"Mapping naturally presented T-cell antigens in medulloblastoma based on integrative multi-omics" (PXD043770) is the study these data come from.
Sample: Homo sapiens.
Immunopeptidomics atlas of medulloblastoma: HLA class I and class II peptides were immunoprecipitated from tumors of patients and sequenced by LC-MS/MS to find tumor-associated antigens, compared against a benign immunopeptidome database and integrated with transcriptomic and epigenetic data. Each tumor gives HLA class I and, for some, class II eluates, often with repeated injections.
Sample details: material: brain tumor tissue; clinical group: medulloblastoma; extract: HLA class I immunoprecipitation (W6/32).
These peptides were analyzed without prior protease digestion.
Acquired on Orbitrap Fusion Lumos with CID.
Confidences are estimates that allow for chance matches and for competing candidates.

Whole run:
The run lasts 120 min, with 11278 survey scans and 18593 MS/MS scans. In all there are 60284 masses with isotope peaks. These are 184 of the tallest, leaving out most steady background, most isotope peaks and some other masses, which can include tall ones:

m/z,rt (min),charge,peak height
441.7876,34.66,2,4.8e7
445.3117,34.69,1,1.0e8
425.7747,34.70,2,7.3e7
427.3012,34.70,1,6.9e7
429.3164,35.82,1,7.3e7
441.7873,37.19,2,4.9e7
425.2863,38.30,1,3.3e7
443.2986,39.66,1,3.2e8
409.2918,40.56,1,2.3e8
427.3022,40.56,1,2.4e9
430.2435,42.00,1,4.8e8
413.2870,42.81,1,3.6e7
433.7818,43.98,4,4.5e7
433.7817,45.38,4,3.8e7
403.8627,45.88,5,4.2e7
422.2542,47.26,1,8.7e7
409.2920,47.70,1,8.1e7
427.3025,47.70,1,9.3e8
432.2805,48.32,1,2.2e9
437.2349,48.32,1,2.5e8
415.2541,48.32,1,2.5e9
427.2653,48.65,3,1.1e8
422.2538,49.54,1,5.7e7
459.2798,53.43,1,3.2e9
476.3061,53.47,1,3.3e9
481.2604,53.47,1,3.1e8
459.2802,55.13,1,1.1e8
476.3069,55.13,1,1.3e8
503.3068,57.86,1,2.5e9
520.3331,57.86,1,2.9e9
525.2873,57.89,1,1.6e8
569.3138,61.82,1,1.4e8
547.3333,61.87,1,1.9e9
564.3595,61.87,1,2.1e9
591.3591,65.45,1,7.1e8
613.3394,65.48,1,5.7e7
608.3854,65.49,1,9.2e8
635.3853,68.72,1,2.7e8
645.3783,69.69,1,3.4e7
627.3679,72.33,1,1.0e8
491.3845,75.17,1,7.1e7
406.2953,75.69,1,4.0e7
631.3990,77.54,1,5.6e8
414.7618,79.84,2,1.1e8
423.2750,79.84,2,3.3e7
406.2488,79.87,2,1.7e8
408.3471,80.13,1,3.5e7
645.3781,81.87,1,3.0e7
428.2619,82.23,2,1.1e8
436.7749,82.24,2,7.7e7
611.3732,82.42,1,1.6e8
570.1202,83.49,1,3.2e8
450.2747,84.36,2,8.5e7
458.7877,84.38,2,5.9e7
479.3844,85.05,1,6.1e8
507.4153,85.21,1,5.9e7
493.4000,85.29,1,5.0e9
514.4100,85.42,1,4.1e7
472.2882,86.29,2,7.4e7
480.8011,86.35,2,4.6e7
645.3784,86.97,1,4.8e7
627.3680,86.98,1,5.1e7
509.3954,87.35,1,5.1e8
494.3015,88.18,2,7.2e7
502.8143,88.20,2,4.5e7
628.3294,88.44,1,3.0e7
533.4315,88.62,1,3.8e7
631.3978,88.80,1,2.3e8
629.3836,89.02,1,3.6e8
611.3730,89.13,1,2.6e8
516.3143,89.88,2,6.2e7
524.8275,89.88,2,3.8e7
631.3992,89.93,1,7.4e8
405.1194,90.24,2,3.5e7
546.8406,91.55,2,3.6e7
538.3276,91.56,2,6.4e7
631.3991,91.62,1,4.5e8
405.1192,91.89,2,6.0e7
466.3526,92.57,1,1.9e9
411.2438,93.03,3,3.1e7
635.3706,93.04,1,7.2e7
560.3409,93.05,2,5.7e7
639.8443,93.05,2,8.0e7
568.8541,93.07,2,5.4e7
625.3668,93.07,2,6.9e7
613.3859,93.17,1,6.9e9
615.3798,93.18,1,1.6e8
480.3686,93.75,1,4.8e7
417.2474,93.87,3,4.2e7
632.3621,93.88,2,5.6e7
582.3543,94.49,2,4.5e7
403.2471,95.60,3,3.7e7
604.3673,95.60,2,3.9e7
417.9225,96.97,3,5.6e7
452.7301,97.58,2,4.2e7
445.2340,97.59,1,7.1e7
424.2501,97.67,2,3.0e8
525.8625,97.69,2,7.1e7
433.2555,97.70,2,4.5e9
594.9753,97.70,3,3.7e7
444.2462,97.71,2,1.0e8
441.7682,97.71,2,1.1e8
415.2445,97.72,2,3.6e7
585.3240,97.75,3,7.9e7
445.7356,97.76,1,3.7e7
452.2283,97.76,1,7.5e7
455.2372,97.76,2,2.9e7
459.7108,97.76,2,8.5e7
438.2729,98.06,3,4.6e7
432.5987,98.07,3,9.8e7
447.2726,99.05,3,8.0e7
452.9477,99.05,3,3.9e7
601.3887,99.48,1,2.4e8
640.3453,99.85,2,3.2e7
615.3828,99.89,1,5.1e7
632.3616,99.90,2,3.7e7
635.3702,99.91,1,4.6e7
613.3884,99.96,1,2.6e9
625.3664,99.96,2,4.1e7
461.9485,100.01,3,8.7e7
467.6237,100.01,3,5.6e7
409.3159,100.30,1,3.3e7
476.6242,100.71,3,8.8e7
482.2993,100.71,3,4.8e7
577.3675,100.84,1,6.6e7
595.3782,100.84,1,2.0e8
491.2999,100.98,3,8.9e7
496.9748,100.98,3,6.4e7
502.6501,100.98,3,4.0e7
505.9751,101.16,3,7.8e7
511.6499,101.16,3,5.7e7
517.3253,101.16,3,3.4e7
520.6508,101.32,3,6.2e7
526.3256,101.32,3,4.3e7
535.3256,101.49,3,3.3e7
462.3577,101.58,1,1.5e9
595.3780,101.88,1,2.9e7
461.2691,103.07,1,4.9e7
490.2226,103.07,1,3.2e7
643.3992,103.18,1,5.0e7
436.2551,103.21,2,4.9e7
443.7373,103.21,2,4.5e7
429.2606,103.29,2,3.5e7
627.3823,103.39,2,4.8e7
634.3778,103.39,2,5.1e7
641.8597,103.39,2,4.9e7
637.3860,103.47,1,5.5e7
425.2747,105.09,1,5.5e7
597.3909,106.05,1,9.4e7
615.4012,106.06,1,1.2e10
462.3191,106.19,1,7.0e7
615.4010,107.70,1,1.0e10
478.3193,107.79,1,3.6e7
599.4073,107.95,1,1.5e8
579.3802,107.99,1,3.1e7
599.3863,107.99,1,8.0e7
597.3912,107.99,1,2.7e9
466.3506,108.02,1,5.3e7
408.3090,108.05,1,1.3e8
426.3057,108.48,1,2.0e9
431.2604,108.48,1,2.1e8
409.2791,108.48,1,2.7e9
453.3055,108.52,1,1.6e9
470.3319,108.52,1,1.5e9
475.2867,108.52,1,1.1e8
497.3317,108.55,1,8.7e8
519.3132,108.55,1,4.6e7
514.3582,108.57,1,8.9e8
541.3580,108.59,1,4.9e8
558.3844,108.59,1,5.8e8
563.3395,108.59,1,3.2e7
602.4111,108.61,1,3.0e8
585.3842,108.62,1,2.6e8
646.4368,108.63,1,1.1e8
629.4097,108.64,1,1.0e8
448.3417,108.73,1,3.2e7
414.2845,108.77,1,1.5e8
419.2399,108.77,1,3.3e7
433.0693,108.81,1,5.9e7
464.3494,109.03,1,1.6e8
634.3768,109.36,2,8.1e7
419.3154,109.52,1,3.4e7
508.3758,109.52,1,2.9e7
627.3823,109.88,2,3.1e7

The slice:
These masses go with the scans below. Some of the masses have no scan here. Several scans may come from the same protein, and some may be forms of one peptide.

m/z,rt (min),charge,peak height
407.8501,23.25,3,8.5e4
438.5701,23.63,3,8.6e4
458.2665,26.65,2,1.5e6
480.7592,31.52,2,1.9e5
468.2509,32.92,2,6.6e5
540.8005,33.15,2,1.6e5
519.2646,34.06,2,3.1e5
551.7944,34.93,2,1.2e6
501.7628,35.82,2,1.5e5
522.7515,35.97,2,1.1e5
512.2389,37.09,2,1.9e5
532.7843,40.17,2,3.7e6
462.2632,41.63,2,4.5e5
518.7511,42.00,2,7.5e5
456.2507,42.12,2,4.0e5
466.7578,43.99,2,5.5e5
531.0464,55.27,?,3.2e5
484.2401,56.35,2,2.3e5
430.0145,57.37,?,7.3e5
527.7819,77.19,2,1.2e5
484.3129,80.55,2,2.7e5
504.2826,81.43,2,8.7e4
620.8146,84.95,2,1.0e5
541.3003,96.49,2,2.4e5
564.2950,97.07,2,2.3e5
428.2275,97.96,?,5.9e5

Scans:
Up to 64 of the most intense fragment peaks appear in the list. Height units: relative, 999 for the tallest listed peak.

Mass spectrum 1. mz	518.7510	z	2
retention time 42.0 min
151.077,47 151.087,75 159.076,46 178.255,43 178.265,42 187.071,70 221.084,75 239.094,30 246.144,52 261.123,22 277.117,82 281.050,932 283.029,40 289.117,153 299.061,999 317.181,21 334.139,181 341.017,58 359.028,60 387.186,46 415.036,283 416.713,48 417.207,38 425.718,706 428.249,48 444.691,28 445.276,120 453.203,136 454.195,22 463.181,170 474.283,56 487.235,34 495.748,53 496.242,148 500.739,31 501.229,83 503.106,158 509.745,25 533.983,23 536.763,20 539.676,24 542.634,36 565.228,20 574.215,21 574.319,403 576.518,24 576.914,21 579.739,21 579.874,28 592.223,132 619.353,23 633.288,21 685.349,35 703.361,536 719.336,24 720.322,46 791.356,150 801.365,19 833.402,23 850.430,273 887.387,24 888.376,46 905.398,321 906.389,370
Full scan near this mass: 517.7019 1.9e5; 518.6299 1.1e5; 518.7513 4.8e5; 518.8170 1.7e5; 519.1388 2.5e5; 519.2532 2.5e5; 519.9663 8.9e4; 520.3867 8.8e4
Rank 1: DAFEEKANI, near certain, 99%
From: Myosin light chain kinase, smooth muscle (MYLK, Q15746)
Assignments: y7 2+ (425.718), y6 (703.361), y5 (574.319), b8 (905.398), y7 (850.430), b3 (334.139), b4 (463.181), b7 (791.356), b8 2+ (453.203), b5 (592.223), y4 (445.276), internal FE (277.117), b2 (187.071), y2 (246.144), y7-H2O 2+ (416.713), y4-NH3 (428.249), b6 (720.322), b8-NH3 (888.376), a2 (159.076), internal EEK (387.186), y7-NH3 2+ (417.207), y6-H2O (685.349), b8-NH3 2+ (444.691), precursor-H2O 2+ (509.745), b8-H2O (887.387), y7-NH3 (833.402), y3 (317.181), b5-H2O (574.215)

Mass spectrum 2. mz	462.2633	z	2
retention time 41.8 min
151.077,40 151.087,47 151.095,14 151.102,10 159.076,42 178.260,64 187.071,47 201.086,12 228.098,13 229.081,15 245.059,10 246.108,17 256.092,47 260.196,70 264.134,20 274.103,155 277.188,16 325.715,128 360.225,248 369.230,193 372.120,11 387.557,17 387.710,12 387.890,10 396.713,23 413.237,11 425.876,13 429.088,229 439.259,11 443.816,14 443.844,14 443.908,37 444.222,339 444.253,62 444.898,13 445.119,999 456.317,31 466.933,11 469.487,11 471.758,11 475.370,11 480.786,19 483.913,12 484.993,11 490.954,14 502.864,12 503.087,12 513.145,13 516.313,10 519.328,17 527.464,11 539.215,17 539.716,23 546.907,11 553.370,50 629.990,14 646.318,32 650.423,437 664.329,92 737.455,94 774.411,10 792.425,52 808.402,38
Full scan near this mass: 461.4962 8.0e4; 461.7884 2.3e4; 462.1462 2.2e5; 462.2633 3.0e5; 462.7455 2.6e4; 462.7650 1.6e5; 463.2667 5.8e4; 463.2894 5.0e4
Rank 1: DASPPPVKI, near certain, 99%
From: Basement membrane-specific heparan sulfate proteoglycan core protein (HSPG2, P98160)
Assignments: y6 (650.423), y7-H2O 2+ (360.225), y7 2+ (369.230), b3 (274.103), y6 2+ (325.715), y7 (737.455), b7 (664.329), y2 (260.196), b8 (792.425), y5 (553.370), b3-H2O (256.092), b2 (187.071), a2 (159.076), b7-H2O (646.318), y4 (456.317), b8 2+ (396.713), a3 (246.108), internal PPPVK (519.328), y5 2+ (277.188), b8-H2O 2+ (387.710), b8-H2O (774.411)

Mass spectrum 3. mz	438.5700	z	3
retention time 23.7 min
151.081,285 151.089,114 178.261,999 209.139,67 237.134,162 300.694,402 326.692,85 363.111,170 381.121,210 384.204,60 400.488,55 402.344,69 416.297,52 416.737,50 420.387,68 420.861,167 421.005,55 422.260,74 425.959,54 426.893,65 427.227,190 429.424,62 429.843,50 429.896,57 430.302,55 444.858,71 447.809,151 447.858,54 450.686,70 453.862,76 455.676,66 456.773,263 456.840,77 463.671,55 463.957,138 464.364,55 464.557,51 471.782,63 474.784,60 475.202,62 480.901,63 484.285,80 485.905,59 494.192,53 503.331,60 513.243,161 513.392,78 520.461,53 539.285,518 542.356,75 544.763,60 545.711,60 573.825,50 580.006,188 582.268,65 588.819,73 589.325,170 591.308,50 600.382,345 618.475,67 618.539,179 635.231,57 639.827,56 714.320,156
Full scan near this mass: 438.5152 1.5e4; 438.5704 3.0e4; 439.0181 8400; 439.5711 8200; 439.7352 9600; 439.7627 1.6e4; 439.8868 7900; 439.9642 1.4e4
Rank 1: HVFESNPSIRK, near certain, 99%
From: Nuclear respiratory factor 1 (NRF1, Q16656)
Assignments: y9 2+ (539.285), y5 2+ (300.694), y5 (600.382), b2 (237.134), b4 (513.243), b6 (714.320), y10 2+ (588.819), a2 (209.139), b5-H2O (582.268), y4 (503.331), b3 (384.204), y3 (416.297)

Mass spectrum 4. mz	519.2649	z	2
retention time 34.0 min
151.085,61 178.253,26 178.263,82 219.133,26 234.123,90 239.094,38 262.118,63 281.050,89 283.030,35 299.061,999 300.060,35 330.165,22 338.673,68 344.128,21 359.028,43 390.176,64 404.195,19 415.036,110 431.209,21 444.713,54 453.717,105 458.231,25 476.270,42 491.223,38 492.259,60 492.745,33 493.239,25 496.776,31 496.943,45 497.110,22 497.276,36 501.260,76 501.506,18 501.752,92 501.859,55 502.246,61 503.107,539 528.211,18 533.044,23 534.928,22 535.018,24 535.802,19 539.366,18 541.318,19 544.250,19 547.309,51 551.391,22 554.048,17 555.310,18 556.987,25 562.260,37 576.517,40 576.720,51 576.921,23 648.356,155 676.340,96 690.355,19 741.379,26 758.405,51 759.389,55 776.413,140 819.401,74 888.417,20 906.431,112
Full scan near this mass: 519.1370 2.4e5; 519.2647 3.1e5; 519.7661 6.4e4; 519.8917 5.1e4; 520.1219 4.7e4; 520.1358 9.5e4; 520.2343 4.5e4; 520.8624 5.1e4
Rank 1: NFQTAKESL, near certain, 99%
From: Intermembrane lipid transfer protein VPS13C (VPS13C, Q709C8)
Assignments: y6 (648.356), y7 (776.413), b8 (906.431), b8 2+ (453.717), a2 (234.123), b7 (819.401), b3 (390.176), b2 (262.118), y7-NH3 (759.389), b8-H2O 2+ (444.713), y7-H2O (758.405), y5 (547.309), y4 (476.270), b4 (491.223), b5 (562.260), y2 (219.133), y3-H2O (330.165), b8-H2O (888.417), b6 (690.355), b5-H2O (544.250)

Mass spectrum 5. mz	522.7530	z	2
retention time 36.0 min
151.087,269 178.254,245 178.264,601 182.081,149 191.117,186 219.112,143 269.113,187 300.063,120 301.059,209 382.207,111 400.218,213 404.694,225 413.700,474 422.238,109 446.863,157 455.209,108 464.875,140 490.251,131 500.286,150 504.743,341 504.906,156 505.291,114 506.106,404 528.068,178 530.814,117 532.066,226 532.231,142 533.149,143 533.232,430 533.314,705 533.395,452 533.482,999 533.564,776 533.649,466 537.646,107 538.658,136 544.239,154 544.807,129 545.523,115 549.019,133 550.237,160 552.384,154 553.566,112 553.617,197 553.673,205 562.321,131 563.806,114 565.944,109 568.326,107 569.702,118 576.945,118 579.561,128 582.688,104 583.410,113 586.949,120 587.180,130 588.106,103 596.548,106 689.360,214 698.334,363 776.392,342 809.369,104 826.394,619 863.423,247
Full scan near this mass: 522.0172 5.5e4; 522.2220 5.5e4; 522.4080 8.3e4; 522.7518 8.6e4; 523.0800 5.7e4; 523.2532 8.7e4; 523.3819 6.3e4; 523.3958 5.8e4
Rank 1: AFQDKVSSY, near certain, 99%
From: Matrilin-3 (MATN3, O15232)
Assignments: y7 (826.394), y7 2+ (413.700), y6 (698.334), b7 (776.392), b8 (863.423), y7-H2O 2+ (404.694), b6 (689.360), y2 (269.113), a2 (191.117), y1 (182.081), b2 (219.112), y4 (455.209), y7-NH3 (809.369)

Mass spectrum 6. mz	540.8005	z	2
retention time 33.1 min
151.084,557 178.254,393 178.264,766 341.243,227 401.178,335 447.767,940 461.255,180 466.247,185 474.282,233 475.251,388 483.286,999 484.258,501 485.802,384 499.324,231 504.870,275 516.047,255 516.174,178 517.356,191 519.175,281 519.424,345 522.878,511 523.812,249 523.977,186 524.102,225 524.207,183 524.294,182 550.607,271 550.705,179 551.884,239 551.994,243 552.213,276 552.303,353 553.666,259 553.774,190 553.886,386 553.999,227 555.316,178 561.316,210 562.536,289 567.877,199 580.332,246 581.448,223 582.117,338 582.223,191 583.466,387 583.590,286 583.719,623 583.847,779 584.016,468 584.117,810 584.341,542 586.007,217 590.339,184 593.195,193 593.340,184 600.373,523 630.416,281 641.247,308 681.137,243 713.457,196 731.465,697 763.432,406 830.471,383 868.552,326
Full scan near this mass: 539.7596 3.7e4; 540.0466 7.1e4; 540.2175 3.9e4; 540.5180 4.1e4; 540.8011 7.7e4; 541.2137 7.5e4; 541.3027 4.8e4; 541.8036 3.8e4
Rank 1: DAYTKKELI, near certain, 99%
From: Talin-1 (TLN1, Q9Y490)
Assignments: y8 2+ (483.286), y7 2+ (447.767), y6 (731.465), b8 2+ (475.251), y5 (630.416), y8-H2O 2+ (474.282), y6-H2O (713.457), b8-H2O 2+ (466.247)

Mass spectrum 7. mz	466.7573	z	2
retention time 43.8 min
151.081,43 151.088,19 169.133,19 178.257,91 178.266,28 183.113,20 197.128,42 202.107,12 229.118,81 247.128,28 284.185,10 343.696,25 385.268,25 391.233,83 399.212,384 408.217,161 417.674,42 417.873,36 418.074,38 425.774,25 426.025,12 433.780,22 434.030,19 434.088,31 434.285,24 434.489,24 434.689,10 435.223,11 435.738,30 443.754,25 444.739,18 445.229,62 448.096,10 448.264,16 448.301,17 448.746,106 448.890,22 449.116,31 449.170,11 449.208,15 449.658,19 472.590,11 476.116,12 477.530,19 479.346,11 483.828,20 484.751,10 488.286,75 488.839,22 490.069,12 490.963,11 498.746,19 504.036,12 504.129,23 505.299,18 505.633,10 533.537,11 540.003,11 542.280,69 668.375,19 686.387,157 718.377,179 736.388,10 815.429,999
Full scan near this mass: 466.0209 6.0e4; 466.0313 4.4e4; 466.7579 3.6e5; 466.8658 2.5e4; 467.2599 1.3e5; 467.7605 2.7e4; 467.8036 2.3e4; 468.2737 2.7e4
Rank 1: VPPPPPTEV, very likely, 95%
From: Ecto-NOX disulfide-thiol exchanger 1 (ENOX1, Q8TC92)
Assignments: b8 (815.429), y7-H2O (718.377), b7 (686.387), b4 (391.233), y2-H2O (229.118), b5 (488.286), y5 (542.280), y4 (445.229), b2 (197.128), y2 (247.128), a2 (169.133), b7-H2O (668.375), y7 (736.388)

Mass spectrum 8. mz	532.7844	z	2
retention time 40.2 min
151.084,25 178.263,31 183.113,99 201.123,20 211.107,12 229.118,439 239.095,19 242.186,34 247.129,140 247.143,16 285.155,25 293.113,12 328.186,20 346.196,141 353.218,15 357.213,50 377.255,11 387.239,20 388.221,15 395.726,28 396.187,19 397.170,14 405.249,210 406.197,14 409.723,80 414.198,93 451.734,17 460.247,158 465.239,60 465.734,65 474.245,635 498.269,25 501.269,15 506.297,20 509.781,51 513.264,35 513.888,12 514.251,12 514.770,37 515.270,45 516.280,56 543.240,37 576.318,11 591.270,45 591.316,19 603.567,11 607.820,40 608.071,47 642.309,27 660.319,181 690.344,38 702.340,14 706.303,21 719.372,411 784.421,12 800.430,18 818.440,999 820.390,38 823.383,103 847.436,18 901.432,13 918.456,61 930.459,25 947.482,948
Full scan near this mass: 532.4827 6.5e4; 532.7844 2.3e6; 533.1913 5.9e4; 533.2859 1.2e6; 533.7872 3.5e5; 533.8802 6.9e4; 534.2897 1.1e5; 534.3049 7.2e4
Rank 1: KIYEGQVEV, near certain, 99%
From: Large ribosomal subunit protein uL18 (RPL5, P46777)
Assignments: b7 (818.440), b8 (947.482), b8 2+ (474.245), y2-H2O (229.118), b6 (719.372), b3 (405.249), y6 (660.319), y3 (346.196), y2 (247.129), y7 (823.383), internal EGQV (414.198), b7 2+ (409.723), b8-NH3 2+ (465.734), y8-H2O (918.456), b8-H2O 2+ (465.239), b4-H2O (516.280), y5-H2O (513.264), b2 (242.186), y6-H2O (642.309), internal GQV (285.155), b8-NH3 (930.459), b3-H2O (387.239), y3-H2O (328.186), b5 (591.316), b7-H2O (800.430), b3-NH3 (388.221), b6-NH3 (702.340), internal IYE (406.197), y5-NH3 (514.251), internal YE (293.113), a3 (377.255)

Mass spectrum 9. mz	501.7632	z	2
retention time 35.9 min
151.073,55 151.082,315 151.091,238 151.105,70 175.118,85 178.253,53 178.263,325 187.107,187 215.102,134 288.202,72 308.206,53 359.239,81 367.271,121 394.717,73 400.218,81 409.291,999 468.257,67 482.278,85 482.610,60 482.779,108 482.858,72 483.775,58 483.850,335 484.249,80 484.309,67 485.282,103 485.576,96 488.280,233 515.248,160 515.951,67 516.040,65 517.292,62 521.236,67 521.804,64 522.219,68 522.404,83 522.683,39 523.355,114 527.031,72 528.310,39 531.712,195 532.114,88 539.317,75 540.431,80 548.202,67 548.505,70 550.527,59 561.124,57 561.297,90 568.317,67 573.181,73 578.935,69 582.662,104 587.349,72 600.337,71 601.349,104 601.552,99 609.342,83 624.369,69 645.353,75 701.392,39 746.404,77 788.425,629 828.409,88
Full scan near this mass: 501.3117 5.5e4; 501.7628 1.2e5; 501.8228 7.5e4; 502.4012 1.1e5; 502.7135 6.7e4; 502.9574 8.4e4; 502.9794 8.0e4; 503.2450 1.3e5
Rank 1: DVSNVEAIR, near certain, 99%
From: Synemin (SYNM, O15061)
Assignments: y7 (788.425), y4 (488.280), a2 (187.107), b5 (515.248), b2 (215.102), b8 (828.409), y1 (175.118), internal VSNV (400.218), y3 (359.239), y7 2+ (394.717), y5 (587.349), y2 (288.202), y6 (701.392)

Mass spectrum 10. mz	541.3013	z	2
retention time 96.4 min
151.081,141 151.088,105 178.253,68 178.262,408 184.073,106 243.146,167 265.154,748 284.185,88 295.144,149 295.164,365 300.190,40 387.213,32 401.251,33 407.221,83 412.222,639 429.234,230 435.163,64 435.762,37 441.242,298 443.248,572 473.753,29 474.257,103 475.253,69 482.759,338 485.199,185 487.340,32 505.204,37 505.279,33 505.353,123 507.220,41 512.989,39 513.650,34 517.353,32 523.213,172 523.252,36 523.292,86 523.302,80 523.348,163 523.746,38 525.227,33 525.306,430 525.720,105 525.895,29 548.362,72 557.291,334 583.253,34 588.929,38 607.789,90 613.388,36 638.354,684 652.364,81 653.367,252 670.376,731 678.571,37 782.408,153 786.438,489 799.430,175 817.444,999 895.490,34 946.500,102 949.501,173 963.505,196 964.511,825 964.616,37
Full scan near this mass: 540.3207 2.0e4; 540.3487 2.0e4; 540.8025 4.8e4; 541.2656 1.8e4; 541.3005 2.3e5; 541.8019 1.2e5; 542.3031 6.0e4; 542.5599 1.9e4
Rank 1: SVIEQLFFV, near certain, 99%
From: COUP transcription factor 2 (NR2F2, P24468) (or a close relative)
Assignments: b7 (817.444), b8 (964.511), y2 (265.154), b6 (670.376), y3 (412.222), y4 (525.306), b5 (557.291), y5 (653.367), b4 (429.234), b7-H2O (799.430), y6 (782.408), internal FF (295.144), b8-H2O (946.500), b6-H2O (652.364), b3 (300.190), y7 (895.490)

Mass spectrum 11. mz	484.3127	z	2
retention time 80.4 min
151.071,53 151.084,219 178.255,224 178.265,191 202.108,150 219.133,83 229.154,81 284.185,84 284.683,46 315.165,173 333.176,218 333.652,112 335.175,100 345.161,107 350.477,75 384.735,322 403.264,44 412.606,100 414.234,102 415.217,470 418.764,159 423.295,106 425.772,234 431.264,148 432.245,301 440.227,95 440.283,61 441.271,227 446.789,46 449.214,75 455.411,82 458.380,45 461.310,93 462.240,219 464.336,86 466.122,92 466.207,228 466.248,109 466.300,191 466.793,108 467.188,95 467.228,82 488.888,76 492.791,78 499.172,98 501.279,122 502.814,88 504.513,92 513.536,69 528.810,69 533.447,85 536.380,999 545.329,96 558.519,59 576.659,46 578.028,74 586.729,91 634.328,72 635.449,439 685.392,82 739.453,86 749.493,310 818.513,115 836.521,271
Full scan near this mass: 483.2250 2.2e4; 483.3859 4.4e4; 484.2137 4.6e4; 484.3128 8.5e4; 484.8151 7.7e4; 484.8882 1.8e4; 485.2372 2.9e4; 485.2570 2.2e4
Rank 1: VPLIIVNSI, very likely, 95%
From: Immediate early response 3-interacting protein 1 (IER3IP1, Q9Y5U9)
Assignments: b5 (536.380), y4-NH3 (415.217), b6 (635.449), b7 (749.493), y4 (432.245), b8 (836.521), y3 (333.176), y3-H2O (315.165), b8-H2O (818.513), b4 (423.295), y4-H2O (414.234), y5 (545.329), y2 (219.133), internal IIVN (440.283)

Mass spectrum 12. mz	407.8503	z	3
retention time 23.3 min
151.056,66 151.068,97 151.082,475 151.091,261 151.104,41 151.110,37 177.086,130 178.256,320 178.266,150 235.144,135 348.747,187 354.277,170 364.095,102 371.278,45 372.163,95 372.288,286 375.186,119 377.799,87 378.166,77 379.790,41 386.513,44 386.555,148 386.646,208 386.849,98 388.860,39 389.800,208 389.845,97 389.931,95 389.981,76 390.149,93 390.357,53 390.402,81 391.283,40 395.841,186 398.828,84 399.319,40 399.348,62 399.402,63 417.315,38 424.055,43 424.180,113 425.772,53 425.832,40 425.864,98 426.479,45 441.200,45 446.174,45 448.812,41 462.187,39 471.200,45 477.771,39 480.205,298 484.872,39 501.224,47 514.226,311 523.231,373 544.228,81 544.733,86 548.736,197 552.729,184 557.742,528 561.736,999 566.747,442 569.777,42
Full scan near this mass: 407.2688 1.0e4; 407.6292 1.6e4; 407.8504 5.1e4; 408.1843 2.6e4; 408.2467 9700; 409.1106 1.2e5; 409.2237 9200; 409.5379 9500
Rank 1: VYM(+15.99)YHHPTSA, very likely, 85%; alternatively something unlisted, long shot, 15%
From: Plexin domain-containing protein 2 (PLXDC2, Q6UX71)
Assignments: y9 2+ (561.736), b9-H2O 2+ (557.742), b9 2+ (566.747), b8 2+ (523.231), b8-H2O 2+ (514.226), y8 2+ (480.205), y9-H2O 2+ (552.729), a2 (235.144), y2 (177.086), y4 (375.186), b6 2+ (424.180), y8-H2O 2+ (471.200), precursor-CH4SO 3+ (386.513)

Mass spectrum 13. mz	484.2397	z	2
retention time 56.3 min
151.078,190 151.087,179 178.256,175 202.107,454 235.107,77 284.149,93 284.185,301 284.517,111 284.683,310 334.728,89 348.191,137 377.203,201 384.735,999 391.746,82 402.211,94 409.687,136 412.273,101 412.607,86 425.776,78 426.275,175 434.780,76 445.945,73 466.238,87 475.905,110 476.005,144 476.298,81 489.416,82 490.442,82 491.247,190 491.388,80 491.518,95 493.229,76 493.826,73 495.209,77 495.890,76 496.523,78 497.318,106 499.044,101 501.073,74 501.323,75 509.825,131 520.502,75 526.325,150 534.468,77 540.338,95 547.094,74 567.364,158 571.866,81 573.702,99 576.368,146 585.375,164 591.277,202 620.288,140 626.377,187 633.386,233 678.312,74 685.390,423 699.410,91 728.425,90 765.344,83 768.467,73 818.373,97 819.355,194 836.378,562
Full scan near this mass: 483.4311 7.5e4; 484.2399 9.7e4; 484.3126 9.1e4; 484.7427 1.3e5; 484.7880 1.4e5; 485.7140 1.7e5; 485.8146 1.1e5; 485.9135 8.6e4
Rank 1: SFIENSSAL, near certain, 99%
From: Rho family-interacting cell polarization regulator 2 (RIPOR2, Q9Y4F9)
Assignments: b8 (836.378), b5 (591.277), y4 (377.203), b8-NH3 (819.355), y5 (491.247), y6 (620.288), b3 (348.191), b8-H2O (818.373), b7 (765.344), b2 (235.107), b6 (678.312)

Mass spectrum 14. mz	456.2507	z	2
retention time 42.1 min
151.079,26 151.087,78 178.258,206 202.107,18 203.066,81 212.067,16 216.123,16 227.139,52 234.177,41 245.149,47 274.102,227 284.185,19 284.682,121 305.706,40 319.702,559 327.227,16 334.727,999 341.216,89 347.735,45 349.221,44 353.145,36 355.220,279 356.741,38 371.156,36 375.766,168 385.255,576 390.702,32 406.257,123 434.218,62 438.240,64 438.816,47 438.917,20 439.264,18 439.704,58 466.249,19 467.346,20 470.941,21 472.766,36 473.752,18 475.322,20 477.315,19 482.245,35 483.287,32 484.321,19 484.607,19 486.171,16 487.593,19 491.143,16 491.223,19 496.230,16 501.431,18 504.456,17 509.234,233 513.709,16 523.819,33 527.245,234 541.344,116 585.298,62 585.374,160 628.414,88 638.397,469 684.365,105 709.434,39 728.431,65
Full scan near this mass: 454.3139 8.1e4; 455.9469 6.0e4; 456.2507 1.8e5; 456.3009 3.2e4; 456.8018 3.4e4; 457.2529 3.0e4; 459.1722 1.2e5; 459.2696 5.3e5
Rank 1: SDAPGVPRI, near certain, 99%
From: Cyclic AMP-responsive element-binding protein 1 (CREB1, P16220)
Assignments: y3 (385.255), y6 2+ (319.702), y6 (638.397), y7 2+ (355.220), b6 (527.245), b6-H2O (509.234), b3 (274.102), y5 (541.344), b2 (203.066), y7 (709.434), b4-H2O (353.145), b4 (371.156), b8 2+ (390.702), y4 (484.321)

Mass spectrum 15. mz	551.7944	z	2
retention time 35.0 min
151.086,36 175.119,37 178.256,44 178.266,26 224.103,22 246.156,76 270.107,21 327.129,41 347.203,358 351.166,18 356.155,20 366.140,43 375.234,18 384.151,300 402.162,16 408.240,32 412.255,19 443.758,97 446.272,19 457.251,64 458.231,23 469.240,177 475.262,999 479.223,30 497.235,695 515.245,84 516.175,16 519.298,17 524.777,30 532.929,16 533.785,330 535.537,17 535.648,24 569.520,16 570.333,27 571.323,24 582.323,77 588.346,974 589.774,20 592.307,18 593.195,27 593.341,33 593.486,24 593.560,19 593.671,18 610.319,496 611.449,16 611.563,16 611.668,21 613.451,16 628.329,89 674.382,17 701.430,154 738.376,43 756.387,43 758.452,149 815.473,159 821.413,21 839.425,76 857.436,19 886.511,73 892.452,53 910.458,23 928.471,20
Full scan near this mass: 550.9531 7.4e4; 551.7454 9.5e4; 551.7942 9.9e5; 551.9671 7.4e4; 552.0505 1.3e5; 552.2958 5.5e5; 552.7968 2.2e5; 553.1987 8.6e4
Rank 1: ESAGGLIQTAR, near certain, 99%
From: Talin-1 (TLN1, Q9Y490)
Assignments: y4 (475.262), y5 (588.346), b6-H2O (497.235), b7-H2O (610.319), y3 (347.203), b5-H2O (384.151), y8 (815.473), y6 (701.430), y7 (758.452), y9 2+ (443.758), b7 (628.329), b6 (515.245), y2 (246.156), b9-H2O (839.425), y9 (886.511), y4-H2O (457.251), b8-H2O (738.376), b8 (756.387), b4-H2O (327.129), y1 (175.119), y8 2+ (408.240), y5-H2O (570.333), y5-NH3 (571.323), y4-NH3 (458.231), b10-H2O (910.458), b3-H2O (270.107), b10 (928.471), internal GLIQ (412.255), b9 (857.436), b5 (402.162)

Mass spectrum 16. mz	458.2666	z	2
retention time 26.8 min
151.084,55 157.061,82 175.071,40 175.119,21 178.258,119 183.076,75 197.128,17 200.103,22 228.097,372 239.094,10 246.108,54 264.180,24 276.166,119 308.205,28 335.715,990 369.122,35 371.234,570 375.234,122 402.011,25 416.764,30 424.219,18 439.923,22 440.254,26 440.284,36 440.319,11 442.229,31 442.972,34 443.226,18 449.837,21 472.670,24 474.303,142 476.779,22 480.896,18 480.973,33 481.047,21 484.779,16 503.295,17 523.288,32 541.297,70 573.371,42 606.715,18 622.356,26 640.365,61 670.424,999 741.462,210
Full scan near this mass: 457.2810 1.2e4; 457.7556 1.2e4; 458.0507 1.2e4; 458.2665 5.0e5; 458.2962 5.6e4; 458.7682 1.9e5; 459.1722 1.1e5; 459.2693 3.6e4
Rank 1: SSAPVVVTR, near certain, 99%
From: Forkhead box protein K1 (FOXK1, P85037)
Assignments: y6 (670.424), y6 2+ (335.715), y7 2+ (371.234), b3-H2O (228.097), y7 (741.462), y4 (474.303), y3 (375.234), y2 (276.166), b2-H2O (157.061), b6 (541.297), b7 (640.365), b3 (246.108), y5 (573.371), b2 (175.071), b6-H2O (523.288), b5 (442.229), b7-H2O (622.356), y1 (175.119), b5-H2O (424.219), internal PV (197.128)

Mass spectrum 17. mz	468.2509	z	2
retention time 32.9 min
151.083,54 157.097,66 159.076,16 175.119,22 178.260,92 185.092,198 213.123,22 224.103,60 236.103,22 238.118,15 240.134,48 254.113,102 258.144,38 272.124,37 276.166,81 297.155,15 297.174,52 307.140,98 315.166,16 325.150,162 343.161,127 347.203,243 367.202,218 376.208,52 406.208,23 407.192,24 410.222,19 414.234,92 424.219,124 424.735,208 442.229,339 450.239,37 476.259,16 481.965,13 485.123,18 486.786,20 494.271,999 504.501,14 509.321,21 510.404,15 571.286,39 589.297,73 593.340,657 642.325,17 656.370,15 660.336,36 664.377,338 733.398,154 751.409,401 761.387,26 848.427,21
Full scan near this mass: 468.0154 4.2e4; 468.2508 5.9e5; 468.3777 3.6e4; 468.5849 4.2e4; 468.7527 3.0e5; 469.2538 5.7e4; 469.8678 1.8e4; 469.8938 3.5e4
Rank 1: SPSAVFATR, near certain, 99%
From: Selenoprotein N (SELENON, Q9NZV5)
Assignments: y4 (494.271), y5 (593.340), y7 (751.409), b5 (442.229), y6 (664.377), y3 (347.203), y7-H2O 2+ (367.202), y8 2+ (424.735), b2 (185.092), b4-H2O (325.150), y7-H2O (733.398), b4 (343.161), b5-H2O (424.219), b3-H2O (254.113), a5 (414.234), y2 (276.166), b6 (589.297), a2 (157.097), y5 2+ (297.174), y7 2+ (376.208), internal SAV-H2O (240.134), b6-H2O (571.286), internal SAV (258.144), b3 (272.124), b7 (660.336), b8 (761.387), y1 (175.119), b7-H2O (642.325), internal SA (159.076), y4-H2O (476.259), a4 (315.166)

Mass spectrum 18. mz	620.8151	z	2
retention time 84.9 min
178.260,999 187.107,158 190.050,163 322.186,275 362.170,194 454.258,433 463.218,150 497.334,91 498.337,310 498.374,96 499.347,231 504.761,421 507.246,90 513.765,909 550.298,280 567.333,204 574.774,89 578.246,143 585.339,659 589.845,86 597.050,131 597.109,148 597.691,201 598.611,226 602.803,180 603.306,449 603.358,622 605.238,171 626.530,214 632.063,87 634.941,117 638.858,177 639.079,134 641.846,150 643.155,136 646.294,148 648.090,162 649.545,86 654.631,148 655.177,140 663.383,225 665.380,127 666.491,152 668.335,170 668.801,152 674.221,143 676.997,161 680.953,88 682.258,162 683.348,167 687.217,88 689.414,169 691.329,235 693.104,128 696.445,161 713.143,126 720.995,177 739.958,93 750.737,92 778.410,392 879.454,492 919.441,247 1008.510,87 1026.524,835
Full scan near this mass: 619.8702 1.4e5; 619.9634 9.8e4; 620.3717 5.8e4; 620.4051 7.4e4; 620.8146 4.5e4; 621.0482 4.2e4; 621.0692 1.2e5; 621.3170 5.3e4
Rank 1: DVFTDIDIFR, near certain, 99%
From: Protein FAM83D (FAM83D, Q9H4H8)
Assignments: y8 2+ (513.765), y8 (1026.524), y7 (879.454), y8-H2O 2+ (504.761), y6 (778.410), y4 (550.298), y2 (322.186), b8 (919.441), b6 (691.329), y5 (663.383), b3 (362.170), a2 (187.107), b4 (463.218), b5 (578.246), y8-H2O (1008.510)

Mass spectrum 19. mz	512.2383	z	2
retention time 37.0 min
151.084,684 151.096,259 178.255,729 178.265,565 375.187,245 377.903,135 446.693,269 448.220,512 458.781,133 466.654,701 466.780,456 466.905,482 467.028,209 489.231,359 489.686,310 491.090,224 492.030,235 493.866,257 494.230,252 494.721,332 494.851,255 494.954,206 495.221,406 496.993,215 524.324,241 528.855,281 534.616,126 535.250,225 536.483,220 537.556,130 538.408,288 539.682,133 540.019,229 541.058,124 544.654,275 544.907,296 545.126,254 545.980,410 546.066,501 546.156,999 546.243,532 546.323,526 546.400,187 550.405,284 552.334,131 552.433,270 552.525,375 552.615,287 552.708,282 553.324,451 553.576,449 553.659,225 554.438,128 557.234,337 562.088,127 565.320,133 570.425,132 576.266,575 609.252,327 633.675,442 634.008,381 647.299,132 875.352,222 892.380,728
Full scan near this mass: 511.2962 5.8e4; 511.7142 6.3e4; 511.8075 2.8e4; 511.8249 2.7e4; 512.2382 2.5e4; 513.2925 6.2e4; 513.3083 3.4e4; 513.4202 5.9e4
Rank 1: VYNASNNEL, very likely, 90%
From: Small ribosomal subunit protein eS8 (RPS8, P62241)
Assignments: b8 (892.380), y5 (576.266), b4 (448.220), y4 (489.231), y3 (375.187), b5 (535.250), b8-NH3 (875.352), y6 (647.299)

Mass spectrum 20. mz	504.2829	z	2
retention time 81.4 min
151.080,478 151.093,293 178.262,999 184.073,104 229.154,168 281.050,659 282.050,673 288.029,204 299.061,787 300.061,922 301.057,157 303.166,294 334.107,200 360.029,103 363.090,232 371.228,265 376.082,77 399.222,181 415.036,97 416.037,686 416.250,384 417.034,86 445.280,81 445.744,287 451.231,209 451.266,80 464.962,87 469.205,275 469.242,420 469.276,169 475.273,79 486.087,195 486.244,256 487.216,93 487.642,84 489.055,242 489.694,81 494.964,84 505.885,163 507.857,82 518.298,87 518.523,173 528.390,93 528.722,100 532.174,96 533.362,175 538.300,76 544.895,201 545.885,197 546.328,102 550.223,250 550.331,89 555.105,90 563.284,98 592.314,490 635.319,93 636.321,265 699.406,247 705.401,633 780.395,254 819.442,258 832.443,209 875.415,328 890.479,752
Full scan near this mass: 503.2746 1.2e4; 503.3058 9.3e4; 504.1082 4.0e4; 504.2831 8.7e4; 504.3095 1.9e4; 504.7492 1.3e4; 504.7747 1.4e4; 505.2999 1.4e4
Rank 1: IAFLM(+15.99)INAV, near certain, 99%
From: Transmembrane protein 50A (TMEM50A, O95807)
Assignments: b8 (890.479), b6 (705.401), b5 (592.314), y4 (416.250), y3 (303.166), b7 (819.442), y4-NH3 (399.222), y5 (563.284), b4 (445.280)

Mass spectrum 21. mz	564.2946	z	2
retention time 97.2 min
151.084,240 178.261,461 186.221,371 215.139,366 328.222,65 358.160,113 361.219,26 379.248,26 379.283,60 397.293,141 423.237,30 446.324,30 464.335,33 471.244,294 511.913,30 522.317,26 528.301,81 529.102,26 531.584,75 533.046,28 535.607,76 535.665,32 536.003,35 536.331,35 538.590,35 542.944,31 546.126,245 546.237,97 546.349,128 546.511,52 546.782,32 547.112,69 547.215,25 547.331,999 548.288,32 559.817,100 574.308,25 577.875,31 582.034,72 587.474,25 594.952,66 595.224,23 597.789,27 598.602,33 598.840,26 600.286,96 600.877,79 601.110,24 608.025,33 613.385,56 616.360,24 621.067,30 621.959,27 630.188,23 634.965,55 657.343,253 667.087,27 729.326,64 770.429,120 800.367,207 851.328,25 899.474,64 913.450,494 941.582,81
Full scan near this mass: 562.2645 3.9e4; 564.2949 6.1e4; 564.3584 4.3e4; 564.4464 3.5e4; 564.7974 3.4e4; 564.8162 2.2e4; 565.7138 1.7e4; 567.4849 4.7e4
Rank 1: (+42.01)-SVELEEALPV, near certain, 99%
From: Histone H1.10 (H1-10, Q92522)
Assignments: b8 (913.450), y2 (215.139), b4 (471.244), y6 (657.343), b7 (800.367), y7 (770.429), b3 (358.160), b5 (600.286), y5 (528.301), y3 (328.222), b6 (729.326), y8 (899.474)

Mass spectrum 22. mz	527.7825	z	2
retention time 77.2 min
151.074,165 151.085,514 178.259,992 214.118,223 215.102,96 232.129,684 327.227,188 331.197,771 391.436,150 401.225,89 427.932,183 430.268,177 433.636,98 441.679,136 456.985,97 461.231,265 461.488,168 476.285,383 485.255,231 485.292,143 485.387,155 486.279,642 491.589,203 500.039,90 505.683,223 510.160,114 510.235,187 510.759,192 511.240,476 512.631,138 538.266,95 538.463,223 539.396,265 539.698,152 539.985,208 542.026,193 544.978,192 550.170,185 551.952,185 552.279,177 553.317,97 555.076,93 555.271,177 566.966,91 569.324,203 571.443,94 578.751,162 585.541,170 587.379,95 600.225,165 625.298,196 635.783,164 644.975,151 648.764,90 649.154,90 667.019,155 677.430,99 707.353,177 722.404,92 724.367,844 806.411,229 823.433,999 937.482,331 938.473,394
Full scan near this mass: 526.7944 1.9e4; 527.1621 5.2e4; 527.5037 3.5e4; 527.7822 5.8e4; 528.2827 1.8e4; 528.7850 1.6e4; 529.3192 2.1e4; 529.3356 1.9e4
Rank 1: YLFNSVVNV, near certain, 99%
From: Protein yippee-like 2 (YPEL2, Q96QA6) (or a close relative)
Assignments: b7 (823.433), b6 (724.367), y3 (331.197), y2 (232.129), b8 (937.482), b7-NH3 (806.411), y2-H2O (214.118), b5 (625.298), y4 (430.268), y2-NH3 (215.102), b4 (538.266)

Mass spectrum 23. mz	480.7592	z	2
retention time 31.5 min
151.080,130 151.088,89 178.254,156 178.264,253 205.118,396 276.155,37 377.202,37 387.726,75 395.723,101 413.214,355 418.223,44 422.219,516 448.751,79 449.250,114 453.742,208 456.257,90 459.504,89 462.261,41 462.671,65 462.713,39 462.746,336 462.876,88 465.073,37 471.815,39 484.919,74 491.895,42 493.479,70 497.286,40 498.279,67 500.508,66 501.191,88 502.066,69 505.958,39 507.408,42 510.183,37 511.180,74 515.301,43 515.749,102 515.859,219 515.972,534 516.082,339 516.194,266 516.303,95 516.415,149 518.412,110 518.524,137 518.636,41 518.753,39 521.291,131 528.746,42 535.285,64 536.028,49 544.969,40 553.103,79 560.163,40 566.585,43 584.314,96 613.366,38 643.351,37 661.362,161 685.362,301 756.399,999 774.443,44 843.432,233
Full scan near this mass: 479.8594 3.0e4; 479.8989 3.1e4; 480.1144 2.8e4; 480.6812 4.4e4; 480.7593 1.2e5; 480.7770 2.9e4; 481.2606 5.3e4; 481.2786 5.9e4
Rank 1: DALRQTASV, near certain, 99%
From: MICOS complex subunit MIC60 (IMMT, Q16891)
Assignments: b7 (756.399), b8 2+ (422.219), y2 (205.118), b8-H2O 2+ (413.214), b6 (685.362), b8 (843.432), y6 (661.362), b5 (584.314), b4 (456.257), y7 2+ (387.726), y7 (774.443), y6-H2O (643.351), y4 (377.202), y3 (276.155)

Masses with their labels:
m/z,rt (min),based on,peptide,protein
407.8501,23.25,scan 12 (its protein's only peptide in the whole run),VYM(+15.99)YHHPTSA,PLXDC2 (rests on one peptide)
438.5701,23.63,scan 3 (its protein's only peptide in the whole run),HVFESNPSIRK,NRF1 (rests on one peptide)
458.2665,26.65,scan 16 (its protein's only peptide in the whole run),SSAPVVVTR,FOXK1 (rests on one peptide)
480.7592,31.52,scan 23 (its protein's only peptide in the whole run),DALRQTASV,IMMT (rests on one peptide)
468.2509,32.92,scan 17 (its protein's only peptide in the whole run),SPSAVFATR,SELENON (rests on one peptide)
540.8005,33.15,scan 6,DAYTKKELI,TLN1
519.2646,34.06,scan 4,NFQTAKESL,VPS13C
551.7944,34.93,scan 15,ESAGGLIQTAR,TLN1
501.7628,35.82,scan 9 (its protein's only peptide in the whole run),DVSNVEAIR,SYNM (rests on one peptide)
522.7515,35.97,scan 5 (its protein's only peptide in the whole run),AFQDKVSSY,MATN3 (rests on one peptide)
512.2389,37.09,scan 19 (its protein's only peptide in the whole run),VYNASNNEL,RPS8 (rests on one peptide)
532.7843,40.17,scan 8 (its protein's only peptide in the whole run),KIYEGQVEV,RPL5 (rests on one peptide)
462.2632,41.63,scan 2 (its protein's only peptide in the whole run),DASPPPVKI,HSPG2 (rests on one peptide)
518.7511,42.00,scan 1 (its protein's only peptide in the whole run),DAFEEKANI,MYLK (rests on one peptide)
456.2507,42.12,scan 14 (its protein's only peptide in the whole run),SDAPGVPRI,CREB1 (rests on one peptide)
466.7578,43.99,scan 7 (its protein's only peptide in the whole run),VPPPPPTEV,ENOX1 (rests on one peptide)
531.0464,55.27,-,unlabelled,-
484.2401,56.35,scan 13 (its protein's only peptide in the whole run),SFIENSSAL,RIPOR2 (rests on one peptide)
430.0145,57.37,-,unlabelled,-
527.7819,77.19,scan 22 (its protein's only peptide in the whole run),YLFNSVVNV,YPEL2 (or a close relative) (rests on one peptide)
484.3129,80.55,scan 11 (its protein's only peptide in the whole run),VPLIIVNSI,IER3IP1 (rests on one peptide)
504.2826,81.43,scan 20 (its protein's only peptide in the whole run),IAFLM(+15.99)INAV,TMEM50A (rests on one peptide)
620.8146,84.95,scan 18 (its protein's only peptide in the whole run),DVFTDIDIFR,FAM83D (rests on one peptide)
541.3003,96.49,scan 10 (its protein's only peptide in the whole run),SVIEQLFFV,NR2F2 (or a close relative) (rests on one peptide)
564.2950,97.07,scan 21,(+42.01)-SVELEEALPV,H1-10
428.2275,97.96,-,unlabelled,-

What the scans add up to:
- Scans 6 and 15: 2 peptides of Talin-1 (TLN1, Q9Y490). These scans cover residues 1608-1618 and 1943-1951 of its 2541 residues.